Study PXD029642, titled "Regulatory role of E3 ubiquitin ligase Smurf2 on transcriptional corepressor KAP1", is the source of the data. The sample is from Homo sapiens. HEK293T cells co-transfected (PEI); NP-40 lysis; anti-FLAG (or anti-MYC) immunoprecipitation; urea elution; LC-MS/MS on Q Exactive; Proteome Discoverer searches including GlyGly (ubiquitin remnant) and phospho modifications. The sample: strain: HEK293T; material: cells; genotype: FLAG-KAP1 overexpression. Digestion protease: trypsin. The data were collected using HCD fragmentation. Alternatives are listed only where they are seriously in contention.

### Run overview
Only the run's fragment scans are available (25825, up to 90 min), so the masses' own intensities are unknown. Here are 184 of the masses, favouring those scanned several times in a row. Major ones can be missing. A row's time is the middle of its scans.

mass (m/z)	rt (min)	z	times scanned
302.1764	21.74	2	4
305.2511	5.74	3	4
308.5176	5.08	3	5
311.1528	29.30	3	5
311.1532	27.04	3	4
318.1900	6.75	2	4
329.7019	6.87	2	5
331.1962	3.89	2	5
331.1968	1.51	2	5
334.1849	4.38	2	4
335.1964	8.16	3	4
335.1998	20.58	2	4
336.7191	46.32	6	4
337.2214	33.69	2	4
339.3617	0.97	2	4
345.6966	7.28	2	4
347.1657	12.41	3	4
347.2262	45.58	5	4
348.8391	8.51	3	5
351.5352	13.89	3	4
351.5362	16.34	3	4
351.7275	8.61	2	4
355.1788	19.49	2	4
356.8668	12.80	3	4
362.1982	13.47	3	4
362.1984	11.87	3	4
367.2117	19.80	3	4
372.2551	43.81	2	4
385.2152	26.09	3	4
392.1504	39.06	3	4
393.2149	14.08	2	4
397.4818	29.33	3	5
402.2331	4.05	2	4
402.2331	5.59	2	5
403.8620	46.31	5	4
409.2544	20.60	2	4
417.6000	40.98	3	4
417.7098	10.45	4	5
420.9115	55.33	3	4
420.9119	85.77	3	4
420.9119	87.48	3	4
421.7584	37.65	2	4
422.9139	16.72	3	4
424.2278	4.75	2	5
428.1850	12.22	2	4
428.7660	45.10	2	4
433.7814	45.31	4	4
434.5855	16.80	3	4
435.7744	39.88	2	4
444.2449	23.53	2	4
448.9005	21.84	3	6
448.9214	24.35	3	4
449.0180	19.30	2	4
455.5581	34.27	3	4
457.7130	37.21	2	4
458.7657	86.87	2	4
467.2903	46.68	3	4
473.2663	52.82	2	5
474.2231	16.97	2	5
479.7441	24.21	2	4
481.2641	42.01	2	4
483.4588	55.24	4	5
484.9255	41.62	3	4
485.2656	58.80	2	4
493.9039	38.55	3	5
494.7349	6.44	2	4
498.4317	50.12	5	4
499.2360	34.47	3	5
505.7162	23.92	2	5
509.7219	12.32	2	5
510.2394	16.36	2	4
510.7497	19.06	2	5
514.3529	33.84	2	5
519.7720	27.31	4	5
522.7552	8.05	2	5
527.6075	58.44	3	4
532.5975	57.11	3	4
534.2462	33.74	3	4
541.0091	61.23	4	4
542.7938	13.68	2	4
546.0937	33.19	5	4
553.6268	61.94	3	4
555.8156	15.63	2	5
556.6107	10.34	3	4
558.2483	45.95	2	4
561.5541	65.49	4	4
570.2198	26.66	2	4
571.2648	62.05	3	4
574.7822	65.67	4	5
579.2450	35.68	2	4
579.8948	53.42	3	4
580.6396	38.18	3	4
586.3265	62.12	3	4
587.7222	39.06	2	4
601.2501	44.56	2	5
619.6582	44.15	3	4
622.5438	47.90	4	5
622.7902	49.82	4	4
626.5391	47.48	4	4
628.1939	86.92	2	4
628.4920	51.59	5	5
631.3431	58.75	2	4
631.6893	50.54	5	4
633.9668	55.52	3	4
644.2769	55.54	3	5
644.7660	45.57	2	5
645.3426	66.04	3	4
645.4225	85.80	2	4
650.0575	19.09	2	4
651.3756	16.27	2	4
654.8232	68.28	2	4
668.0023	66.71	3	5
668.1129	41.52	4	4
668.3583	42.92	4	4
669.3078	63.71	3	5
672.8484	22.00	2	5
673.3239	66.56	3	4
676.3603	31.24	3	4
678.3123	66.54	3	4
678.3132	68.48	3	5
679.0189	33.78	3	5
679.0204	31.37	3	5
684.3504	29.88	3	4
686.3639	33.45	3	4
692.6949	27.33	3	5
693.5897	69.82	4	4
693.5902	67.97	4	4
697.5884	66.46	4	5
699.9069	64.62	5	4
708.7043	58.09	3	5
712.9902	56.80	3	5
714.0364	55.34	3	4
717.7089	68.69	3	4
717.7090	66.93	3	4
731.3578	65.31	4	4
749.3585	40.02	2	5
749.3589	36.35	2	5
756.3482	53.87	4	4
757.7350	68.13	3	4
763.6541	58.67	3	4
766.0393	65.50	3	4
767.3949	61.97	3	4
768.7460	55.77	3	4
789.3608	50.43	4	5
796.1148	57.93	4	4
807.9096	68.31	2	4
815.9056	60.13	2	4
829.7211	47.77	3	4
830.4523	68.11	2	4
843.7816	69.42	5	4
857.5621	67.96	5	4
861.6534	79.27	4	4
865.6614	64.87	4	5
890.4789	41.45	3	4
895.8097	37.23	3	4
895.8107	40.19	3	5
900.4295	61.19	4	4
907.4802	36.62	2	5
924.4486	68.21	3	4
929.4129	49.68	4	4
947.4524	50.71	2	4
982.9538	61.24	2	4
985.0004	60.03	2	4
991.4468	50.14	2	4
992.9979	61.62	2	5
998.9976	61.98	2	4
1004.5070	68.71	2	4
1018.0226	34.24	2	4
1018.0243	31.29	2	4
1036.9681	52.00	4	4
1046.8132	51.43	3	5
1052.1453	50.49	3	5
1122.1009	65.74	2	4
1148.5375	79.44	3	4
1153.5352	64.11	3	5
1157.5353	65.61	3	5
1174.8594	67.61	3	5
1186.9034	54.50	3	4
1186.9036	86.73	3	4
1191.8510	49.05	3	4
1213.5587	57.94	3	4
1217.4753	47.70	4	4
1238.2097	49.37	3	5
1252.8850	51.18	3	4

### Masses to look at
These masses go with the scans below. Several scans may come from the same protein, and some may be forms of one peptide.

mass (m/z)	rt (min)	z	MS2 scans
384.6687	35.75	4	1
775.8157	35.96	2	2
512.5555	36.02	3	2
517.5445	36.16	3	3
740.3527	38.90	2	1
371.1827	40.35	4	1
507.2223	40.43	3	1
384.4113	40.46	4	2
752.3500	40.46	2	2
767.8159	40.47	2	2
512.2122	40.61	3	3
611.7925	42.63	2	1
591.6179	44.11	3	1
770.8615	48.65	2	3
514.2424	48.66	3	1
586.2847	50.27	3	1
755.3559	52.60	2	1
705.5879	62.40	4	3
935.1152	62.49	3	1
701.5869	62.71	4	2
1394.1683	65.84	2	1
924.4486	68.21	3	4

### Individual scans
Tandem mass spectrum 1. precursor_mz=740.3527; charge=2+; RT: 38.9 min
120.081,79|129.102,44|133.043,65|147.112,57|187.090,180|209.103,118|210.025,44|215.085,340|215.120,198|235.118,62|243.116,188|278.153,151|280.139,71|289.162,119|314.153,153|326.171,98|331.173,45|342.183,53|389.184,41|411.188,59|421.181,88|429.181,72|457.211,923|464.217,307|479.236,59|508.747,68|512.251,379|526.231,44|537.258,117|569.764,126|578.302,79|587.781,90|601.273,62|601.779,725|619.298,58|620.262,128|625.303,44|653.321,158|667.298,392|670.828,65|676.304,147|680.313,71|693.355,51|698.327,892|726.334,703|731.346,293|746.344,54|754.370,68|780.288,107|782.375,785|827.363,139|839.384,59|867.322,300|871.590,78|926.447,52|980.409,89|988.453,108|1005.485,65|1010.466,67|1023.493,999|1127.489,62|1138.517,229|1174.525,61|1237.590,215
Assignment: none found

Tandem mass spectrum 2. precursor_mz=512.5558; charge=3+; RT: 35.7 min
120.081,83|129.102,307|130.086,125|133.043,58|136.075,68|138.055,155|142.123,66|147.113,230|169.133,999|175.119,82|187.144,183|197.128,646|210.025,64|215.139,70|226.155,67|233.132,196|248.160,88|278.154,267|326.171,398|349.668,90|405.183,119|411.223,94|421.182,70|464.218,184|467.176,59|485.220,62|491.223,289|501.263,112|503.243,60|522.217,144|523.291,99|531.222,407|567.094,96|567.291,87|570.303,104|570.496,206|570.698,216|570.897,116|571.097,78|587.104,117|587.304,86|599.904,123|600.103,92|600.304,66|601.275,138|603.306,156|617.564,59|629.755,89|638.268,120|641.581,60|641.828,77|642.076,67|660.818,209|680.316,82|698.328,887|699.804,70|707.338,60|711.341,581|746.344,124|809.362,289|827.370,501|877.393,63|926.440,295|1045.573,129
Assignment: M[Oxidation]IVDPVEPHGEMK with a calcium ion in place of two protons (+37.947 Da) (unlocalised), strong
Annotated peaks: y1 (147.11), y2 (278.15), y4 (464.22), y5 (601.28), y6 (698.33), y6++ (349.67), y7 (827.37), y8 (926.44), y11++ (638.27), b11++ (629.76), y1-H2O (129.10), y1-NH3 (130.09), y6-H2O (680.32), y7-H2O (809.36), y7-H2O++ (405.18), y9-H2O++ (503.24), b2-CH4SO (197.13), a2 (233.13), prec-CH4SO+++ (491.22), internal PVE (326.17), internal EPHG (421.18)

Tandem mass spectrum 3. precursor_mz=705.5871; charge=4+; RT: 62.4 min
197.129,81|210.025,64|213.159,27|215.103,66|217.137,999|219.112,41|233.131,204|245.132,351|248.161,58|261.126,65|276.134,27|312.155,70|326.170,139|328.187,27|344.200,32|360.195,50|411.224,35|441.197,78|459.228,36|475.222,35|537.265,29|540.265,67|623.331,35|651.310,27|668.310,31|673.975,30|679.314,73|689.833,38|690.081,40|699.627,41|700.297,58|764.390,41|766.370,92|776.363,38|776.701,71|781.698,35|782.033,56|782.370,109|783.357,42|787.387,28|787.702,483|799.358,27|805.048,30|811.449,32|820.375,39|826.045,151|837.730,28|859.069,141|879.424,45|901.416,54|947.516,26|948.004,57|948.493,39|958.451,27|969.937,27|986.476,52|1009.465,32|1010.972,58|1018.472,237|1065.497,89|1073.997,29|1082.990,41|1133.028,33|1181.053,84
Assignment: MIVDPVEPHGEM[Oxidation]KFQWDLNAW[Dioxidation]TK, strong
Annotated peaks: y2 (248.16), y4 (537.27), y5 (651.31), y6 (764.39), y7 (879.42), y8 (1065.50), y14++ (901.42), y15++ (969.94), y16++ (1018.47), y16+++ (679.31), y17++ (1082.99), y19++ (1181.05), y19+++ (787.70), y20+++ (826.05), y21+++ (859.07), b2 (245.13), b3 (344.20), b4 (459.23), y16-CH4SO++ (986.48), y16-H2O++ (1009.47), y17-H2O++ (1074.00), b7-H2O (766.37), b19-H2O++ (1133.03), a2 (217.14), internal PV (197.13), internal IV (213.16), internal VD (215.10), internal FQ (276.13), internal VDP (312.16), internal PVE (326.17), internal IVD (328.19), internal VDPV (411.22), internal DPVE (441.20)

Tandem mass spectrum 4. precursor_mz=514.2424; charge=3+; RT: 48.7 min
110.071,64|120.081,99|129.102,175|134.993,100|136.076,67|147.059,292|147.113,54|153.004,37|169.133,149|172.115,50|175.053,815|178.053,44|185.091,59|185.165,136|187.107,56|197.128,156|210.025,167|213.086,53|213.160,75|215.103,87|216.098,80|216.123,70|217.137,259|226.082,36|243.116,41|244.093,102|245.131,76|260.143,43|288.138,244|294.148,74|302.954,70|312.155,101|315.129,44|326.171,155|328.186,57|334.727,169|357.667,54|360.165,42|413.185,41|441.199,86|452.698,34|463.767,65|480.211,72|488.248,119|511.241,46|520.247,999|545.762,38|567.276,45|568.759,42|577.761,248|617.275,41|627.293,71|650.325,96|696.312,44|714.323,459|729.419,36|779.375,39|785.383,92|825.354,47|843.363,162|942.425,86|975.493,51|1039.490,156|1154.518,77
Assignment: [Carbamyl]-MIVDPVEPHGEM[Oxidation]K, strong
Annotated peaks: y1 (147.11), y2 (294.15), y4 (480.21), y5 (617.28), y6 (714.32), y6++ (357.67), y7 (843.36), y8 (942.43), y9 (1039.49), y9++ (520.25), y10 (1154.52), y10++ (577.76), y11++ (627.29), b1 (175.05), b2 (288.14), y1-H2O (129.10), y6-CH4SO (650.33), y6-H2O (696.31), y7-H2O (825.35), y7-H2O++ (413.19), y9-CH4SO (975.49), y9-CH4SO++ (488.25), y9-H2O++ (511.24), y10-CH4SO++ (545.76), y10-H2O++ (568.76), a1 (147.06), a2 (260.14), internal PV-CO (169.13), internal DP-CO (185.09), internal IV-CO (185.17), internal VD-CO (187.11), internal PV (197.13), internal DP (213.09), internal IV (213.16), internal VD (215.10), internal VDP (312.16), internal PVE (326.17), internal IVD (328.19), internal DPVE (441.20), Imm-H (110.07)

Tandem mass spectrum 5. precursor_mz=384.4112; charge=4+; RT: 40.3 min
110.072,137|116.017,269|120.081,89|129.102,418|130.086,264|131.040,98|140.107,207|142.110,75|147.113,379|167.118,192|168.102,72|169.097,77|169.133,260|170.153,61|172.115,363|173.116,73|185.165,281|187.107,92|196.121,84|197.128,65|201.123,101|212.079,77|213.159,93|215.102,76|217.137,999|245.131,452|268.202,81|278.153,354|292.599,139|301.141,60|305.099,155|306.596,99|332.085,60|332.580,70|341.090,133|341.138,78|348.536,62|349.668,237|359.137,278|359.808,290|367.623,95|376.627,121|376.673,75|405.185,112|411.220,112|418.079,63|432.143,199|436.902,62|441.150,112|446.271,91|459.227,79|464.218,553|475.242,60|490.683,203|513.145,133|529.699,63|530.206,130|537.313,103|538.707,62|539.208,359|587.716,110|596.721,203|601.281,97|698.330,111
Relative to scan 2, this peptide measures about 1.03 Da lighter. Recurring here: scan 2's y1, y2, y4, y5, y6 and y6++.
Assignment: MIVDPVEPHGEMK, carrying an iron(III) ion in place of three protons (+52.911 Da) at an undetermined site, strong
Annotated peaks: y1 (147.11), y2 (278.15), y4 (464.22), y5 (601.28), y5++ (301.14), y6 (698.33), y6++ (349.67), y9++ (538.71), b2 (245.13), b4 (459.23), y1-H2O (129.10), y1-NH3 (130.09), y9-H2O++ (529.70), a2 (217.14), internal VDPV (411.22), Imm-H (110.07)

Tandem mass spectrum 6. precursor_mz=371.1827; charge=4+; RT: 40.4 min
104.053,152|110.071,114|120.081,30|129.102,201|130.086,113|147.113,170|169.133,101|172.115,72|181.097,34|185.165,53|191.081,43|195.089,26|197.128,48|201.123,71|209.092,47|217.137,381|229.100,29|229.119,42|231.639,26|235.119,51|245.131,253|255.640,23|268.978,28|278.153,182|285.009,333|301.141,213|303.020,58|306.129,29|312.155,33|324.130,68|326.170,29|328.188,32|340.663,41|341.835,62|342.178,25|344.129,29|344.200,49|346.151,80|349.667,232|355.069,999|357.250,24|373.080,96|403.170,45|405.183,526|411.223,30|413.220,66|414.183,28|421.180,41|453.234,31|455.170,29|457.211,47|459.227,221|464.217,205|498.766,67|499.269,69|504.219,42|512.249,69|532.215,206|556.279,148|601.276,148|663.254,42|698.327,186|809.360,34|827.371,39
Compared with scan 5, this peptide measures about 52.91 Da lighter. Recurring here: scan 5's b4, y1, y2, y4, y5, y5++, y6 and y6++. Moved by the same mass, divided by the ion's charge: that scan's y9++ to 512.25.
Assignment: MIVDPVEPHGEMK, very strong
Annotated peaks: y1 (147.11), y2 (278.15), y4 (464.22), y5 (601.28), y5++ (301.14), y6 (698.33), y6++ (349.67), y7 (827.37), y9++ (512.25), y9+++ (341.84), b2 (245.13), b3 (344.20), b4 (459.23), b5 (556.28), y1-H2O (129.10), y1-NH3 (130.09), y6-H2O++ (340.66), y7-H2O (809.36), y7-H2O++ (405.18), a2 (217.14), internal PV-CO (169.13), internal HG (195.09), internal PV (197.13), internal VE-CO (201.12), internal VE (229.12), internal PH (235.12), internal VDP (312.16), internal HGE (324.13), internal PVE (326.17), internal IVD (328.19), internal VDPV (411.22), internal EPHG (421.18), internal HGEM (455.17), Imm-M (104.05), Imm-H (110.07)

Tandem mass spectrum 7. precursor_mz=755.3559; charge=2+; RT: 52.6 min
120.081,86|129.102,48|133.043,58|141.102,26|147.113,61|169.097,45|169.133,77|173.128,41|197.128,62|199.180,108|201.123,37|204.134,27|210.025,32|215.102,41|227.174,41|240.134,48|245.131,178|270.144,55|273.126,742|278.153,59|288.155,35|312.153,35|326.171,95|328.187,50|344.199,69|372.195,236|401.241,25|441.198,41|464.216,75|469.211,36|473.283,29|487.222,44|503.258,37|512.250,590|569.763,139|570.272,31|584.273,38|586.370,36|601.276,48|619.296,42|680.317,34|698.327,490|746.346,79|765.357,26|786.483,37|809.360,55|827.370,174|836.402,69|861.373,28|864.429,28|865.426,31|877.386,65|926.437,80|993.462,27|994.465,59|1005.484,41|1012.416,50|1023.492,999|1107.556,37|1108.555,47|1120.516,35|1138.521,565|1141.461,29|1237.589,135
Relative to scan 6, this peptide measures about 28.00 Da heavier. The peaks in common include that scan's y1, y2, y4, y5, y6, y7 and y9++. Shifted by that mass: that scan's b2 to 273.13, b3 to 372.20, b4 to 487.22, b5 to 584.27.
Assignment: [Formyl]-MIVDPVEPHGEMK, moderate
Annotated peaks: y1 (147.11), y2 (278.15), y4 (464.22), y5 (601.28), y6 (698.33), y7 (827.37), y8 (926.44), y9 (1023.49), y9++ (512.25), y10 (1138.52), y10++ (569.76), y11 (1237.59), y11++ (619.30), b2 (273.13), b3 (372.20), b4 (487.22), b5 (584.27), y1-H2O (129.10), y6-H2O (680.32), y7-H2O (809.36), y9-H2O (1005.48), y10-H2O (1120.52), b4-H2O (469.21), a2 (245.13), a3 (344.20), prec-H2O++ (746.35), internal PV-CO (169.13), internal PV (197.13), internal VD (215.10), internal VDP (312.15), internal PVE (326.17), internal IVD (328.19), internal DPVE (441.20)

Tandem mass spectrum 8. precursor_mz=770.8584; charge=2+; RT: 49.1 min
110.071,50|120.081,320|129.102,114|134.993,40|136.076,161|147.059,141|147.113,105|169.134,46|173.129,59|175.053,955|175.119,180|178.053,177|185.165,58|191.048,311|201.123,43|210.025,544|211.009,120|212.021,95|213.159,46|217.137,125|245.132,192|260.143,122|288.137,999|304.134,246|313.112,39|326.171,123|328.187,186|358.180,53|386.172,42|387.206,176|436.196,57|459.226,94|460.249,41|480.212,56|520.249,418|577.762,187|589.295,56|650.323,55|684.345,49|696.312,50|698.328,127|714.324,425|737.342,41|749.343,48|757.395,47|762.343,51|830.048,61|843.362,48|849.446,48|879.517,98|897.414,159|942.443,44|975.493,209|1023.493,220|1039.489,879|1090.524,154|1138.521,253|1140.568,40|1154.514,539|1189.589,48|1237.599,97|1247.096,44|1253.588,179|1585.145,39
Same neutral mass as scan 4, in a different charge state and at about the same time. Shared peaks include that scan's y4, y6, y7, y8, y9, y9++, y10 and y10++.
Assignment: [Carbamyl]-MIVDPVEPHGEM[Oxidation]K, strong
Annotated peaks: y1 (147.11), y4 (480.21), y6 (714.32), y7 (843.36), y8 (942.44), y9 (1039.49), y9++ (520.25), y10 (1154.51), y10++ (577.76), y11 (1253.59), b1 (175.05), b2 (288.14), b3 (387.21), y1-H2O (129.10), y6-CH4SO (650.32), y6-H2O (696.31), y9-CH4SO (975.49), y11-CH4SO (1189.59), a1 (147.06), a2 (260.14), prec-NH3++ (762.34), internal IV-CO (185.17), internal IV (213.16), internal PVE (326.17), internal IVD (328.19), Imm-H (110.07)

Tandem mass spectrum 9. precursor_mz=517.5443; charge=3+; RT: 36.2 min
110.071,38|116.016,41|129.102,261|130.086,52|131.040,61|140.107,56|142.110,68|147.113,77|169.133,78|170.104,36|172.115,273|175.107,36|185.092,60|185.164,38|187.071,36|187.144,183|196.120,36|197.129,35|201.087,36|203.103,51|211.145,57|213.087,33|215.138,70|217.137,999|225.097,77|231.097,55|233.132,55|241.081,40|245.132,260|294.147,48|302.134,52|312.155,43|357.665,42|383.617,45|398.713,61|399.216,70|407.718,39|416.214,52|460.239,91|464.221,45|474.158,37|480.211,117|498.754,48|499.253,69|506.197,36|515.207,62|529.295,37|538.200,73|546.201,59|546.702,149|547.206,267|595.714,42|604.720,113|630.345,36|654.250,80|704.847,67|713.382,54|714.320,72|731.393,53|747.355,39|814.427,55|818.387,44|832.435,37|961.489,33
Relative to scan 5, the neutral mass is about 16.00 Da heavier. Shared peaks include that scan's b2 and y1. Shifted by that mass, divided by the ion's charge: that scan's y2 to 294.15, y4 to 480.21, y6 to 714.32, y6++ to 357.67, y9++ to 546.70.
Assignment: MIVDPVEPHGEM[Oxidation]K plus an iron(III) ion in place of three protons (+52.911 Da), site not determined, strong
Annotated peaks: y1 (147.11), y2 (294.15), y4 (480.21), y6 (714.32), y6++ (357.67), y9++ (546.70), b2 (245.13), y1-H2O (129.10), y1-NH3 (130.09), y4-CH4SO (416.21), a2 (217.14), internal VDP (312.16), Imm-H (110.07)

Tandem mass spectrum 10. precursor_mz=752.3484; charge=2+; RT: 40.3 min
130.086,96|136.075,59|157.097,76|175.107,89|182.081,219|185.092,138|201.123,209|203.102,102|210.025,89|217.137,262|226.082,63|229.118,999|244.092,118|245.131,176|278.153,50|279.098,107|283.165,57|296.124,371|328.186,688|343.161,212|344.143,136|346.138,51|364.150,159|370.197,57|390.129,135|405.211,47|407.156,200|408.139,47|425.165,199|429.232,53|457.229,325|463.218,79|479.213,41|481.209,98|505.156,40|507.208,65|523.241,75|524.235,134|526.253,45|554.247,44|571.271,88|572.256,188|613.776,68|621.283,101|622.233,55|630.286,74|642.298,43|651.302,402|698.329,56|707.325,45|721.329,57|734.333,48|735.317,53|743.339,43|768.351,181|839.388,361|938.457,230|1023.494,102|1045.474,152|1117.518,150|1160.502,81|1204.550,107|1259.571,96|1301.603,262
Assignment: MIVDPVEPHGEMK with a sodium ion in place of a proton (+21.982 Da); the site is not settled, weak
Annotated peaks: y2 (278.15), y6 (698.33), y9 (1045.47), y9++ (523.24), y10 (1160.50), y11 (1259.57), y11++ (630.29), b2 (245.13), b11++ (613.78), y1-NH3 (130.09), y11-H2O++ (621.28), a2 (217.14), prec-H2O++ (743.34)

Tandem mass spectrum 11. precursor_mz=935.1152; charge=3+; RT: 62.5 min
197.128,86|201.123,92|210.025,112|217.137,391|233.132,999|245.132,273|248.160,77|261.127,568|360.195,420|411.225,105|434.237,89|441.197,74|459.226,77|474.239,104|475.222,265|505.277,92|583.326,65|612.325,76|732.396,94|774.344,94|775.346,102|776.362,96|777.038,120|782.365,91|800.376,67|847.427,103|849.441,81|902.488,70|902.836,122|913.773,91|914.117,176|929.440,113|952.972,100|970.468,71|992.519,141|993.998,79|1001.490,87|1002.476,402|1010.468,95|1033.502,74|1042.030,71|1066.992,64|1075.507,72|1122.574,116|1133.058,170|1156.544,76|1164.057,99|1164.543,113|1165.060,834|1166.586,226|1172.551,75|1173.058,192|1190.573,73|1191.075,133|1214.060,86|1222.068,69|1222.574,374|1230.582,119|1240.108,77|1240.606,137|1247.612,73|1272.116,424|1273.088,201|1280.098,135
Assignment: M[Oxidation]IVDPVEPHGEM[Oxidation]KFQWDLNAWTK, very strong
Annotated peaks: y2 (248.16), y3 (434.24), y4 (505.28), y6 (732.40), y7 (847.43), y8 (1033.50), y16++ (1002.48), y17++ (1066.99), y19++ (1165.06), y20++ (1222.57), y21++ (1272.12), b2 (261.13), b3 (360.20), b4 (475.22), b7 (800.38), y16-CH4SO++ (970.47), y19-CH4SO++ (1133.06), y19-NH3++ (1156.54), y20-CH4SO++ (1190.57), y20-NH3++ (1214.06), y21-CH4SO++ (1240.11), b2-CH4SO (197.13), b4-CH4SO (411.23), b7-H2O (782.37), a2 (233.13), prec-CH4SO+++ (913.77), prec-NH3+++ (929.44), internal DPVE (441.20), y20-CH4SO++ iso1 (1191.08), y21-CH4SO++ iso1 (1240.61)

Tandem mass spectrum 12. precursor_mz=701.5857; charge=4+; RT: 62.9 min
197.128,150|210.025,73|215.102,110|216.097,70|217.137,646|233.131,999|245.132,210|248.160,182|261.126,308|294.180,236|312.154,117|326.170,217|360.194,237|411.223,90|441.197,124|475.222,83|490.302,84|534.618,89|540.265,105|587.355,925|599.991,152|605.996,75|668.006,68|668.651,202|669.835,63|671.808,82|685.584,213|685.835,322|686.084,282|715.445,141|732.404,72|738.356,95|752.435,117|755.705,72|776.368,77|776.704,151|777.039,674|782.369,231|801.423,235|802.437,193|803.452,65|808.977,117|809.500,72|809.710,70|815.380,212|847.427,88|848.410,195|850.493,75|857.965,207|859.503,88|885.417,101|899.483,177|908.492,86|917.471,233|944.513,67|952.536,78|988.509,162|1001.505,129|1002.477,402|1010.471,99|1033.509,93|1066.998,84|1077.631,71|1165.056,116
Same neutral mass as scan 11, in a different charge state and at about the same time. Recurring here: that scan's b4, y2, y6, y7, y8, y16++, y17++ and y19++.
Assignment: M[Oxidation]IVDPVEPHGEM[Oxidation]KFQWDLNAWTK, strong
Annotated peaks: y2 (248.16), y6 (732.40), y7 (847.43), y8 (1033.51), y14++ (885.42), y16++ (1002.48), y16+++ (668.65), y17++ (1067.00), y19++ (1165.06), y19+++ (777.04), y20+++ (815.38), y21+++ (848.41), b2 (261.13), b3 (360.19), b4 (475.22), b2-CH4SO (197.13), b4-CH4SO (411.22), b7-H2O (782.37), a2 (233.13), prec-CH4SO++++ (685.58), internal VDP (312.15), internal PVE (326.17), internal DPVE (441.20), prec-CH4SO++++ iso1 (685.84), prec-CH4SO++++ iso2 (686.08)

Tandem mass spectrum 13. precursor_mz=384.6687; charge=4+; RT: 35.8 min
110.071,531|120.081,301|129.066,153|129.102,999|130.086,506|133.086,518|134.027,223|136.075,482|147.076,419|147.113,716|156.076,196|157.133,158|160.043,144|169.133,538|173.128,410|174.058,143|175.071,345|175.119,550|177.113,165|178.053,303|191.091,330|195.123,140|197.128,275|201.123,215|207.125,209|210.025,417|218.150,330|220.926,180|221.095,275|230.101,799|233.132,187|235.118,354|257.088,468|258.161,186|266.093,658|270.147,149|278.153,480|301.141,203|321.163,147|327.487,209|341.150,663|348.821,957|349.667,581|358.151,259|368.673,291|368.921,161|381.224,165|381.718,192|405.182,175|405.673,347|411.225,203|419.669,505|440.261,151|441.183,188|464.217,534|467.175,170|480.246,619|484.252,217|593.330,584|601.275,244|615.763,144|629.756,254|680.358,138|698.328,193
Assignment: M[Oxidation]IVDPVEPHGEMK with a calcium ion in place of two protons (+37.947 Da) (unlocalised), very weak
Annotated peaks: y1 (147.11), y2 (278.15), y4 (464.22), y5 (601.28), y5++ (301.14), y6 (698.33), y6++ (349.67), b11++ (629.76), y1-H2O (129.10), y1-NH3 (130.09), y7-H2O++ (405.18), y7-NH3++ (405.67), b2-CH4SO (197.13), a2 (233.13), Imm-H (110.07)

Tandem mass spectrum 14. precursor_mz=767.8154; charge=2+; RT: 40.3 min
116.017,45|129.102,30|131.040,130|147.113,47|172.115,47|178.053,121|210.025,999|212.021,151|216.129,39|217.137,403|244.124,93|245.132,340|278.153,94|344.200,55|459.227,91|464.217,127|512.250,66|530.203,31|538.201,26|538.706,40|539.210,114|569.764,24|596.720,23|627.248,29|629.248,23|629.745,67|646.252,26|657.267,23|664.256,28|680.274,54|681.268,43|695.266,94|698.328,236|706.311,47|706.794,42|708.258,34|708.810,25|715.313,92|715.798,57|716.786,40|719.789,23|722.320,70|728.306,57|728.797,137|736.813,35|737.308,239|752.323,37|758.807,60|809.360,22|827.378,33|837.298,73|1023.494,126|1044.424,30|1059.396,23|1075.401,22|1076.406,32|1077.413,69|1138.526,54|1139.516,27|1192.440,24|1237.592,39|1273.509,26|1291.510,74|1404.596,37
Same neutral mass as scan 5, in a different charge state and at about the same time. A modification may sit on another residue here, which would move the fragments between the two sites. Shared peaks include that scan's b2, y1, y2, y4 and y6.
Assignment: MIVDPVEPHGEMK, carrying an iron(III) ion in place of three protons (+52.911 Da) at an undetermined site, strong
Annotated peaks: y1 (147.11), y2 (278.15), y4 (464.22), y6 (698.33), y7 (827.38), y9 (1023.49), y9++ (512.25), b2 (245.13), b3 (344.20), b6 (708.26), b7 (837.30), b11++ (629.25), y1-H2O (129.10), y7-H2O (809.36), a2 (217.14), prec-H2O++ (758.81)

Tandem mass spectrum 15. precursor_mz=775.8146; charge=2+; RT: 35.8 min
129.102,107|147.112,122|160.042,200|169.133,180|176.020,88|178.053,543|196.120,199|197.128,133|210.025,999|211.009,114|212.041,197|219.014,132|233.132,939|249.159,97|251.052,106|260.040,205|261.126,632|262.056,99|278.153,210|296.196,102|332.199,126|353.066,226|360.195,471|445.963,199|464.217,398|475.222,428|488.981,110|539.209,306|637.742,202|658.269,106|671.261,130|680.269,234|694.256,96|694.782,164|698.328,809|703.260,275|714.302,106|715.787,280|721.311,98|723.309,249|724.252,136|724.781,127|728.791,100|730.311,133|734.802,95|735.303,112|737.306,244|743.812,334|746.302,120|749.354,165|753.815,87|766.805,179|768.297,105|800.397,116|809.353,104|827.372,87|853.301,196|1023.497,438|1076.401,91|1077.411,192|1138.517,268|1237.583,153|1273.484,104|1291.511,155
Relative to scan 14, the neutral mass is about 16.00 Da heavier. Shared peaks include scan 14's y1, y2, y4, y6, y7 and y9. Moved by the same mass: that scan's b2 to 261.13, b3 to 360.20, b6 to 724.25, b7 to 853.30.
Assignment: M[Oxidation]IVDPVEPHGEMK with an iron(III) ion in place of three protons (+52.911 Da); the site is not settled, strong
Annotated peaks: y1 (147.11), y2 (278.15), y4 (464.22), y6 (698.33), y7 (827.37), y9 (1023.50), b2 (261.13), b3 (360.20), b6 (724.25), b7 (853.30), y1-H2O (129.10), y7-H2O (809.35), b2-CH4SO (197.13), b3-CH4SO (296.20), a2 (233.13), a3 (332.20), prec-CH4SO++ (743.81), prec-H2O++ (766.81)

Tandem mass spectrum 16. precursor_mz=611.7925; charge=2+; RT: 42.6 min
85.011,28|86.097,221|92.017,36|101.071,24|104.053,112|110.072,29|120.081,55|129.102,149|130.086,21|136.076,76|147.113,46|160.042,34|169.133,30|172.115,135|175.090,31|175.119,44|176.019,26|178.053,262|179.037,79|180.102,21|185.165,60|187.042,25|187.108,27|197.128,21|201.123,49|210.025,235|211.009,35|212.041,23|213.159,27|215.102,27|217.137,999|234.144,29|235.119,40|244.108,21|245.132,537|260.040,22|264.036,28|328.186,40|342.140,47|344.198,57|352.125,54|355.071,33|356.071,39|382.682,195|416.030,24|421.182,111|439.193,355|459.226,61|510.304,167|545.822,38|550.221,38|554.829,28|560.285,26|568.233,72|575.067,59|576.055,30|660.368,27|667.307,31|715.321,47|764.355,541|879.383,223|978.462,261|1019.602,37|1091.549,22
Relative to scan 6, the neutral mass is about 259.13 Da lighter. Recurring here: scan 6's b2, b3 and b4. Moved by the same mass, divided by the ion's charge: scan 6's y5 to 342.14 (y3 here), y6 to 439.19 (y4 here), y7 to 568.23 (y5 here), y9++ to 382.68 (y7++ here).
Assignment: MIVDPVEPHGE, very strong
Annotated peaks: y3 (342.14), y4 (439.19), y5 (568.23), y6 (667.31), y7 (764.36), y7++ (382.68), y8 (879.38), y9 (978.46), y10 (1091.55), b2 (245.13), b3 (344.20), b4 (459.23), y4-H2O (421.18), y5-H2O (550.22), a2 (217.14), internal PV-CO (169.13), internal IV-CO (185.17), internal VD-CO (187.11), internal PV (197.13), internal IV (213.16), internal VD (215.10), internal PH (235.12), internal IVD (328.19), internal PVEPH (560.29), Imm-L/I (86.10), Imm-M (104.05), Imm-H (110.07)

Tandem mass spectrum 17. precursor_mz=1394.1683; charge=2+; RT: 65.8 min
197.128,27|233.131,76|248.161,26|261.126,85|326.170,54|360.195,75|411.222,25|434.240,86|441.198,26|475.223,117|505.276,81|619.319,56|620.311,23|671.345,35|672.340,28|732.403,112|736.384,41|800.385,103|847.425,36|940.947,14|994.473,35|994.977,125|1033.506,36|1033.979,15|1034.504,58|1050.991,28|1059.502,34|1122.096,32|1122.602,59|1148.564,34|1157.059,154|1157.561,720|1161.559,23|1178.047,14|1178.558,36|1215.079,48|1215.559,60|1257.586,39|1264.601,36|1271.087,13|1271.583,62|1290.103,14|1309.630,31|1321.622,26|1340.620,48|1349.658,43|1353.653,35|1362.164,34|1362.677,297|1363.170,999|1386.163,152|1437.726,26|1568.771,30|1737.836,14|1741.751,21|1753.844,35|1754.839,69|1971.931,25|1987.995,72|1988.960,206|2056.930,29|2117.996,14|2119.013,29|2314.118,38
Compared with scan 12, the neutral mass is about 15.99 Da lighter. Shared peaks include that scan's b2, b3, b4, y2, y6, y7 and y8. Moved by the same mass, divided by the ion's charge: scan 12's y16++ to 994.47, y19++ to 1157.06.
Assignment: M[Oxidation]IVDPVEPHGEMKFQWDLNAWTK, very strong
Annotated peaks: y2 (248.16), y3 (434.24), y4 (505.28), y5 (619.32), y6 (732.40), y7 (847.43), y8 (1033.51), y9 (1161.56), y14 (1753.84), y16++ (994.47), y19++ (1157.06), b2 (261.13), b3 (360.20), b4 (475.22), b6 (671.35), b7 (800.39), b9 (1034.50), b15 (1754.84), b2-CH4SO (197.13), b4-CH4SO (411.22), b7-CH4SO (736.38), a2 (233.13), prec-CH4SO++ (1362.16), internal PVE (326.17), internal DPVE (441.20)

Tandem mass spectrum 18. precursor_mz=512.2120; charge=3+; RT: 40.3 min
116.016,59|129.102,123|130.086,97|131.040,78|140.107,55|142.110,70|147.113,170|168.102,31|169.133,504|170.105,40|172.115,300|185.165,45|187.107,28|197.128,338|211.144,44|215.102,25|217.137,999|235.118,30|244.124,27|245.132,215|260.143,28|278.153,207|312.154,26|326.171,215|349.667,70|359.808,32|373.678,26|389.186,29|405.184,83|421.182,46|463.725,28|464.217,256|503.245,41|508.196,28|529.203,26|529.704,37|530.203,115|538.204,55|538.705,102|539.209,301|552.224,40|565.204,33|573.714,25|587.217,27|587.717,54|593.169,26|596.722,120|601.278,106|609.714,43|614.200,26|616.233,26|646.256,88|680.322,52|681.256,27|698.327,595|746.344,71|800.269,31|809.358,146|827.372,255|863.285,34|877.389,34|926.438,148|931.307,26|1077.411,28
The same neutral mass as scan 5, at another charge and at about the same time. A modification may sit on another residue here, which would move the fragments between the two sites. The peaks in common include scan 5's b2, y1, y2, y4, y5, y6 and y6++.
Assignment: MIVDPVEPHGEMK and an iron(III) ion in place of three protons (+52.911 Da), position not fixed by the fragments, strong
Annotated peaks: y1 (147.11), y2 (278.15), y4 (464.22), y5 (601.28), y6 (698.33), y6++ (349.67), y7 (827.37), y8 (926.44), y8++ (463.73), b2 (245.13), y1-H2O (129.10), y1-NH3 (130.09), y2-H2O (260.14), y3-H2O (389.19), y6-H2O (680.32), y7-H2O (809.36), y7-H2O++ (405.18), y9-H2O++ (503.25), y10-H2O++ (587.22), a2 (217.14), internal PV-CO (169.13), internal PV (197.13), internal PH (235.12), internal PVE (326.17), internal EPHG (421.18), internal PHGEM (552.22)

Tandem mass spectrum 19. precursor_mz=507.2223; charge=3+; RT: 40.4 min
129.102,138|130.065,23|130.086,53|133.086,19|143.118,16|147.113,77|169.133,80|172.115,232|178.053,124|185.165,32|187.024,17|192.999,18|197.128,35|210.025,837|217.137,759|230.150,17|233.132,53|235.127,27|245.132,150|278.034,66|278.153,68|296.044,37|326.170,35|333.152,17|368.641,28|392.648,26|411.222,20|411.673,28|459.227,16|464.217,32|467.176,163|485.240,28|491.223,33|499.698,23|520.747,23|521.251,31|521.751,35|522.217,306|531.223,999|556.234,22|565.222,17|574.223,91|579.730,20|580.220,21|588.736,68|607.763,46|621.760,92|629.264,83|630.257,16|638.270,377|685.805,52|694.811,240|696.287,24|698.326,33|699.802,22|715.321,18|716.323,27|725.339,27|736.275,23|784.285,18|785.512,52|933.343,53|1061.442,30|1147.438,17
Relative to scan 2, this peptide measures about 16.00 Da lighter. Shared peaks include that scan's y1, y2, y4, y6 and y11++. Shifted by that mass, divided by the ion's charge: scan 2's b11++ to 621.76.
Assignment: MIVDPVEPHGEMK + a calcium ion in place of two protons (+37.947 Da) (site open), strong
Annotated peaks: y1 (147.11), y2 (278.15), y4 (464.22), y6 (698.33), y9 (1061.44), y9++ (531.22), y10++ (588.74), y11++ (638.27), y12++ (694.81), b2 (245.13), b4 (459.23), b11++ (621.76), y1-H2O (129.10), y1-NH3 (130.09), y9-H2O++ (522.22), y10-H2O++ (579.73), y10-NH3++ (580.22), y11-H2O++ (629.26), y12-H2O++ (685.81), a2 (217.14), internal PV-CO (169.13), internal PV (197.13), internal VDPV (411.22)

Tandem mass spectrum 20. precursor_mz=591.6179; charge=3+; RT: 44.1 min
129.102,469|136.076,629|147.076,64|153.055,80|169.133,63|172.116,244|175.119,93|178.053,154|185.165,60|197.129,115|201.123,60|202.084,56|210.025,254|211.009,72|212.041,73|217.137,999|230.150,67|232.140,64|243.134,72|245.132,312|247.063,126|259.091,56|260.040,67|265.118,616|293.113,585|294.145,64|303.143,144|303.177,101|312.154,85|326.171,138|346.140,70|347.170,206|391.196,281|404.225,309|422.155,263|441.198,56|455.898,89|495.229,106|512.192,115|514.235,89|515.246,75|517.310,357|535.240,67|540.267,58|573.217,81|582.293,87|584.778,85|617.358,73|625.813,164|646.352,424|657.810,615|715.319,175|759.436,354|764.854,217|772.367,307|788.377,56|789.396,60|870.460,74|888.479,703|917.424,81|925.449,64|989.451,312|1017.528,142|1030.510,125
Relative to scan 6, the neutral mass is about 291.13 Da heavier. The peaks in common include scan 6's b2. Moved by the same mass, divided by the ion's charge: that scan's y6 to 989.45 (y8 here), y6++ to 495.23 (y8++ here), y9++ to 657.81 (y11++ here).
Assignment: MIVDPVEPHGEM[Oxidation]KFQ, weak; MIVDPVEPH[Oxidation]GEMKFQ, very weak
The site of the modification is ambiguous.
Annotated peaks under the best match: y1 (147.08), y2 (294.15), y8 (989.45), y8++ (495.23), y11++ (657.81), y12++ (715.32), y13++ (764.85), b2 (245.13), y8-CH4SO (925.45), y11-CH4SO++ (625.81), a2 (217.14), internal VDP (312.15), internal PVE (326.17), internal DPVE (441.20)

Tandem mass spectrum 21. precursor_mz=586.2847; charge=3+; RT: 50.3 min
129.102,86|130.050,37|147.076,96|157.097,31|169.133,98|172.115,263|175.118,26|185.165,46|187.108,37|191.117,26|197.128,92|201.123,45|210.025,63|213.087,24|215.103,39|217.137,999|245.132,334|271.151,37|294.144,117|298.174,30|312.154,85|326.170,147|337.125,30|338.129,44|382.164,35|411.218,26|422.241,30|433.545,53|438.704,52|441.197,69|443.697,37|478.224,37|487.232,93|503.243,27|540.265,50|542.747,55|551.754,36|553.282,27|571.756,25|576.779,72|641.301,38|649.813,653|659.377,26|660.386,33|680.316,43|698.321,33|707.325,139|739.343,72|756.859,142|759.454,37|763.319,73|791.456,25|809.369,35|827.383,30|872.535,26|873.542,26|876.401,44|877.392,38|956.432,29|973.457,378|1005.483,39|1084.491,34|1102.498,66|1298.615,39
Against scan 6, the neutral mass is about 275.13 Da heavier. Recurring here: that scan's b2. Shifted by that mass, divided by the ion's charge: that scan's y1 to 422.24 (y3 here), y2 to 553.28 (y4 here), y4 to 739.34 (y6 here), y5 to 876.40 (y7 here), y5++ to 438.70 (y7++ here).
Assignment: MIVDPVEPHGEMKFQ, very strong
Annotated peaks: y1 (147.08), y2 (294.14), y3 (422.24), y4 (553.28), y6 (739.34), y7 (876.40), y7++ (438.70), y8 (973.46), y8++ (487.23), y9 (1102.50), y9++ (551.75), y11 (1298.62), y11++ (649.81), y12++ (707.33), y13++ (756.86), b2 (245.13), y1-NH3 (130.05), y8-NH3 (956.43), y8-H2O++ (478.22), y9-H2O (1084.49), y9-H2O++ (542.75), y11-NH3++ (641.30), y12-H2O++ (698.32), a2 (217.14), internal PV-CO (169.13), internal VD-CO (187.11), internal PV (197.13), internal DP (213.09), internal VD (215.10), internal VDP (312.15), internal PVE (326.17), internal DPVE (441.20), internal PHGEMK (680.32)

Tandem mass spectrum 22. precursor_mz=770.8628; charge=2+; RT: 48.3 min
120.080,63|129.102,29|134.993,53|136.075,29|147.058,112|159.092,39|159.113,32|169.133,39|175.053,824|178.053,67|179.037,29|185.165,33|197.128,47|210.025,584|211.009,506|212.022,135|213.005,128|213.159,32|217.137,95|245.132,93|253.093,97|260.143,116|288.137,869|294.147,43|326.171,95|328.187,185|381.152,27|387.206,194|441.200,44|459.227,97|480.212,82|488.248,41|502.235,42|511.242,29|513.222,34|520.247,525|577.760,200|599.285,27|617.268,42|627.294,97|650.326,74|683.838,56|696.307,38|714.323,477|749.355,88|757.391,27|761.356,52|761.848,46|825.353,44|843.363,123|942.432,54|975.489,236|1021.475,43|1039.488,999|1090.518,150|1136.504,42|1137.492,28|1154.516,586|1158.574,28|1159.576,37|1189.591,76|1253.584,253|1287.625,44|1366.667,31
The same neutral mass as scan 4, at another charge and at about the same time. The peaks in common include that scan's y6, y7, y8, y9, y9++, y10, y10++ and y11++.
Assignment: [Carbamyl]-MIVDPVEPHGEM[Oxidation]K, strong
Annotated peaks: y2 (294.15), y4 (480.21), y5 (617.27), y6 (714.32), y7 (843.36), y8 (942.43), y9 (1039.49), y9++ (520.25), y10 (1154.52), y10++ (577.76), y11 (1253.58), y11++ (627.29), y12 (1366.67), y12++ (683.84), b1 (175.05), b2 (288.14), b3 (387.21), b4 (502.24), b5 (599.29), y1-H2O (129.10), y6-CH4SO (650.33), y6-H2O (696.31), y7-H2O (825.35), y9-CH4SO (975.49), y9-H2O (1021.48), y9-CH4SO++ (488.25), y9-H2O++ (511.24), y10-CH4SO (1090.52), y10-H2O (1136.50), y10-NH3 (1137.49), y11-CH4SO (1189.59), a1 (147.06), a2 (260.14), prec-H2O++ (761.85), internal PV-CO (169.13), internal IV-CO (185.17), internal PV (197.13), internal IV (213.16), internal PVE (326.17), internal IVD (328.19), internal DPVE (441.20)

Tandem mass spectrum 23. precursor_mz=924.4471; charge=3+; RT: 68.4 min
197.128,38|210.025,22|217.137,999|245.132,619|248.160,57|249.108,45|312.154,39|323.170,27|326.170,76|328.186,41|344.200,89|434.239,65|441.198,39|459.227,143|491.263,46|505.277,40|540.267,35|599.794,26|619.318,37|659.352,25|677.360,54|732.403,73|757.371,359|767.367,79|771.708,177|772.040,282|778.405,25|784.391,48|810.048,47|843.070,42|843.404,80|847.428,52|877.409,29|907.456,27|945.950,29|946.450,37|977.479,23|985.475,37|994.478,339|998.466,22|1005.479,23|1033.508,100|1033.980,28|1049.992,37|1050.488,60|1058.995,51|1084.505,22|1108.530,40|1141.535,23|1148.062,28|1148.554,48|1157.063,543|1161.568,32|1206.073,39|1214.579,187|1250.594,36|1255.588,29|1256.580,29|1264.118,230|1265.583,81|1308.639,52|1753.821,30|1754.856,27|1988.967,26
Compared with scan 17, the neutral mass is about 16.00 Da lighter. The peaks in common include that scan's y5, y6, y7, y8, y9, y14, y16++ and y19++. Moved by the same mass: scan 17's b2 to 245.13, b3 to 344.20, b4 to 459.23, b7 to 784.39.
Assignment: MIVDPVEPHGEMKFQWDLNAWTK, very strong
Annotated peaks: y2 (248.16), y3 (434.24), y4 (505.28), y5 (619.32), y6 (732.40), y7 (847.43), y8 (1033.51), y9 (1161.57), y10 (1308.64), y14 (1753.82), y15++ (945.95), y16++ (994.48), y17++ (1059.00), y18++ (1108.53), y19++ (1157.06), y20++ (1214.58), y20+++ (810.05), y21++ (1264.12), y21+++ (843.07), b2 (245.13), b3 (344.20), b4 (459.23), b7 (784.39), y16-H2O++ (985.48), y17-H2O++ (1049.99), y17-NH3++ (1050.49), y19-H2O++ (1148.06), y19-NH3++ (1148.55), y21-NH3++ (1255.59), a2 (217.14), internal PV (197.13), internal VDP (312.15), internal PVE (326.17), internal IVD (328.19), internal DPVE (441.20), y21+++ iso1 (843.40), y15++ iso1 (946.45)

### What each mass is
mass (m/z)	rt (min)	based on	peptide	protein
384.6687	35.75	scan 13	M[Oxidation]IVDPVEPHGEMK, carrying a calcium ion in place of two protons (+37.947 Da) at an undetermined site (only a guess)	TRIM28, if the peptide is right
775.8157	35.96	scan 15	M[Oxidation]IVDPVEPHGEMK and an iron(III) ion in place of three protons (+52.911 Da), position not fixed by the fragments	TRIM28
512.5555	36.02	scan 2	M[Oxidation]IVDPVEPHGEMK and a calcium ion in place of two protons (+37.947 Da), position not fixed by the fragments	TRIM28
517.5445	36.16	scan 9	MIVDPVEPHGEM[Oxidation]K and an iron(III) ion in place of three protons (+52.911 Da), position not fixed by the fragments	TRIM28
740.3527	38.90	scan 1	no label	-
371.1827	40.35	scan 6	MIVDPVEPHGEMK	TRIM28
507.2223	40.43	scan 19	MIVDPVEPHGEMK with a calcium ion in place of two protons (+37.947 Da); the site is not settled	TRIM28
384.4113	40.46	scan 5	MIVDPVEPHGEMK, carrying an iron(III) ion in place of three protons (+52.911 Da) at an undetermined site	TRIM28
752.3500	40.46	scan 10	MIVDPVEPHGEMK with a sodium ion in place of a proton (+21.982 Da) (unlocalised) (only a guess)	TRIM28, if the peptide is right
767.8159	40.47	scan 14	MIVDPVEPHGEMK with an iron(III) ion in place of three protons (+52.911 Da) (unlocalised)	TRIM28
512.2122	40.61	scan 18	MIVDPVEPHGEMK plus an iron(III) ion in place of three protons (+52.911 Da), site not determined	TRIM28
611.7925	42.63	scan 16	MIVDPVEPHGE	TRIM28
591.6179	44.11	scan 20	MIVDPVEPHGEM[Oxidation]KFQ (uncertain)	TRIM28, if the peptide is right
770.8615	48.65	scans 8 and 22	[Carbamyl]-MIVDPVEPHGEM[Oxidation]K	TRIM28
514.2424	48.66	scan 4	[Carbamyl]-MIVDPVEPHGEM[Oxidation]K	TRIM28
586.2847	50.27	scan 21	MIVDPVEPHGEMKFQ	TRIM28
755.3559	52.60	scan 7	[Formyl]-MIVDPVEPHGEMK (uncertain)	TRIM28, if the peptide is right
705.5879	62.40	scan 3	MIVDPVEPHGEM[Oxidation]KFQWDLNAW[Dioxidation]TK	TRIM28
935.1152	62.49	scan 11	M[Oxidation]IVDPVEPHGEM[Oxidation]KFQWDLNAWTK	TRIM28
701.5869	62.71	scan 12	M[Oxidation]IVDPVEPHGEM[Oxidation]KFQWDLNAWTK	TRIM28
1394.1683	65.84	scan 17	M[Oxidation]IVDPVEPHGEMKFQWDLNAWTK	TRIM28
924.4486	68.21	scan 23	MIVDPVEPHGEMKFQWDLNAWTK	TRIM28

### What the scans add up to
- Scans 2, 3, 4, 5, 6, 8, 9, 11, 12, 14, 15, 16, 17, 18, 19, 21, 22 and 23: 4 peptides of Transcription intermediary factor 1-beta (TRIM28, Q13263). These scans cover residues 378-400 of its 835 residues. Scans 7, 10, 13 and 20 may belong here too.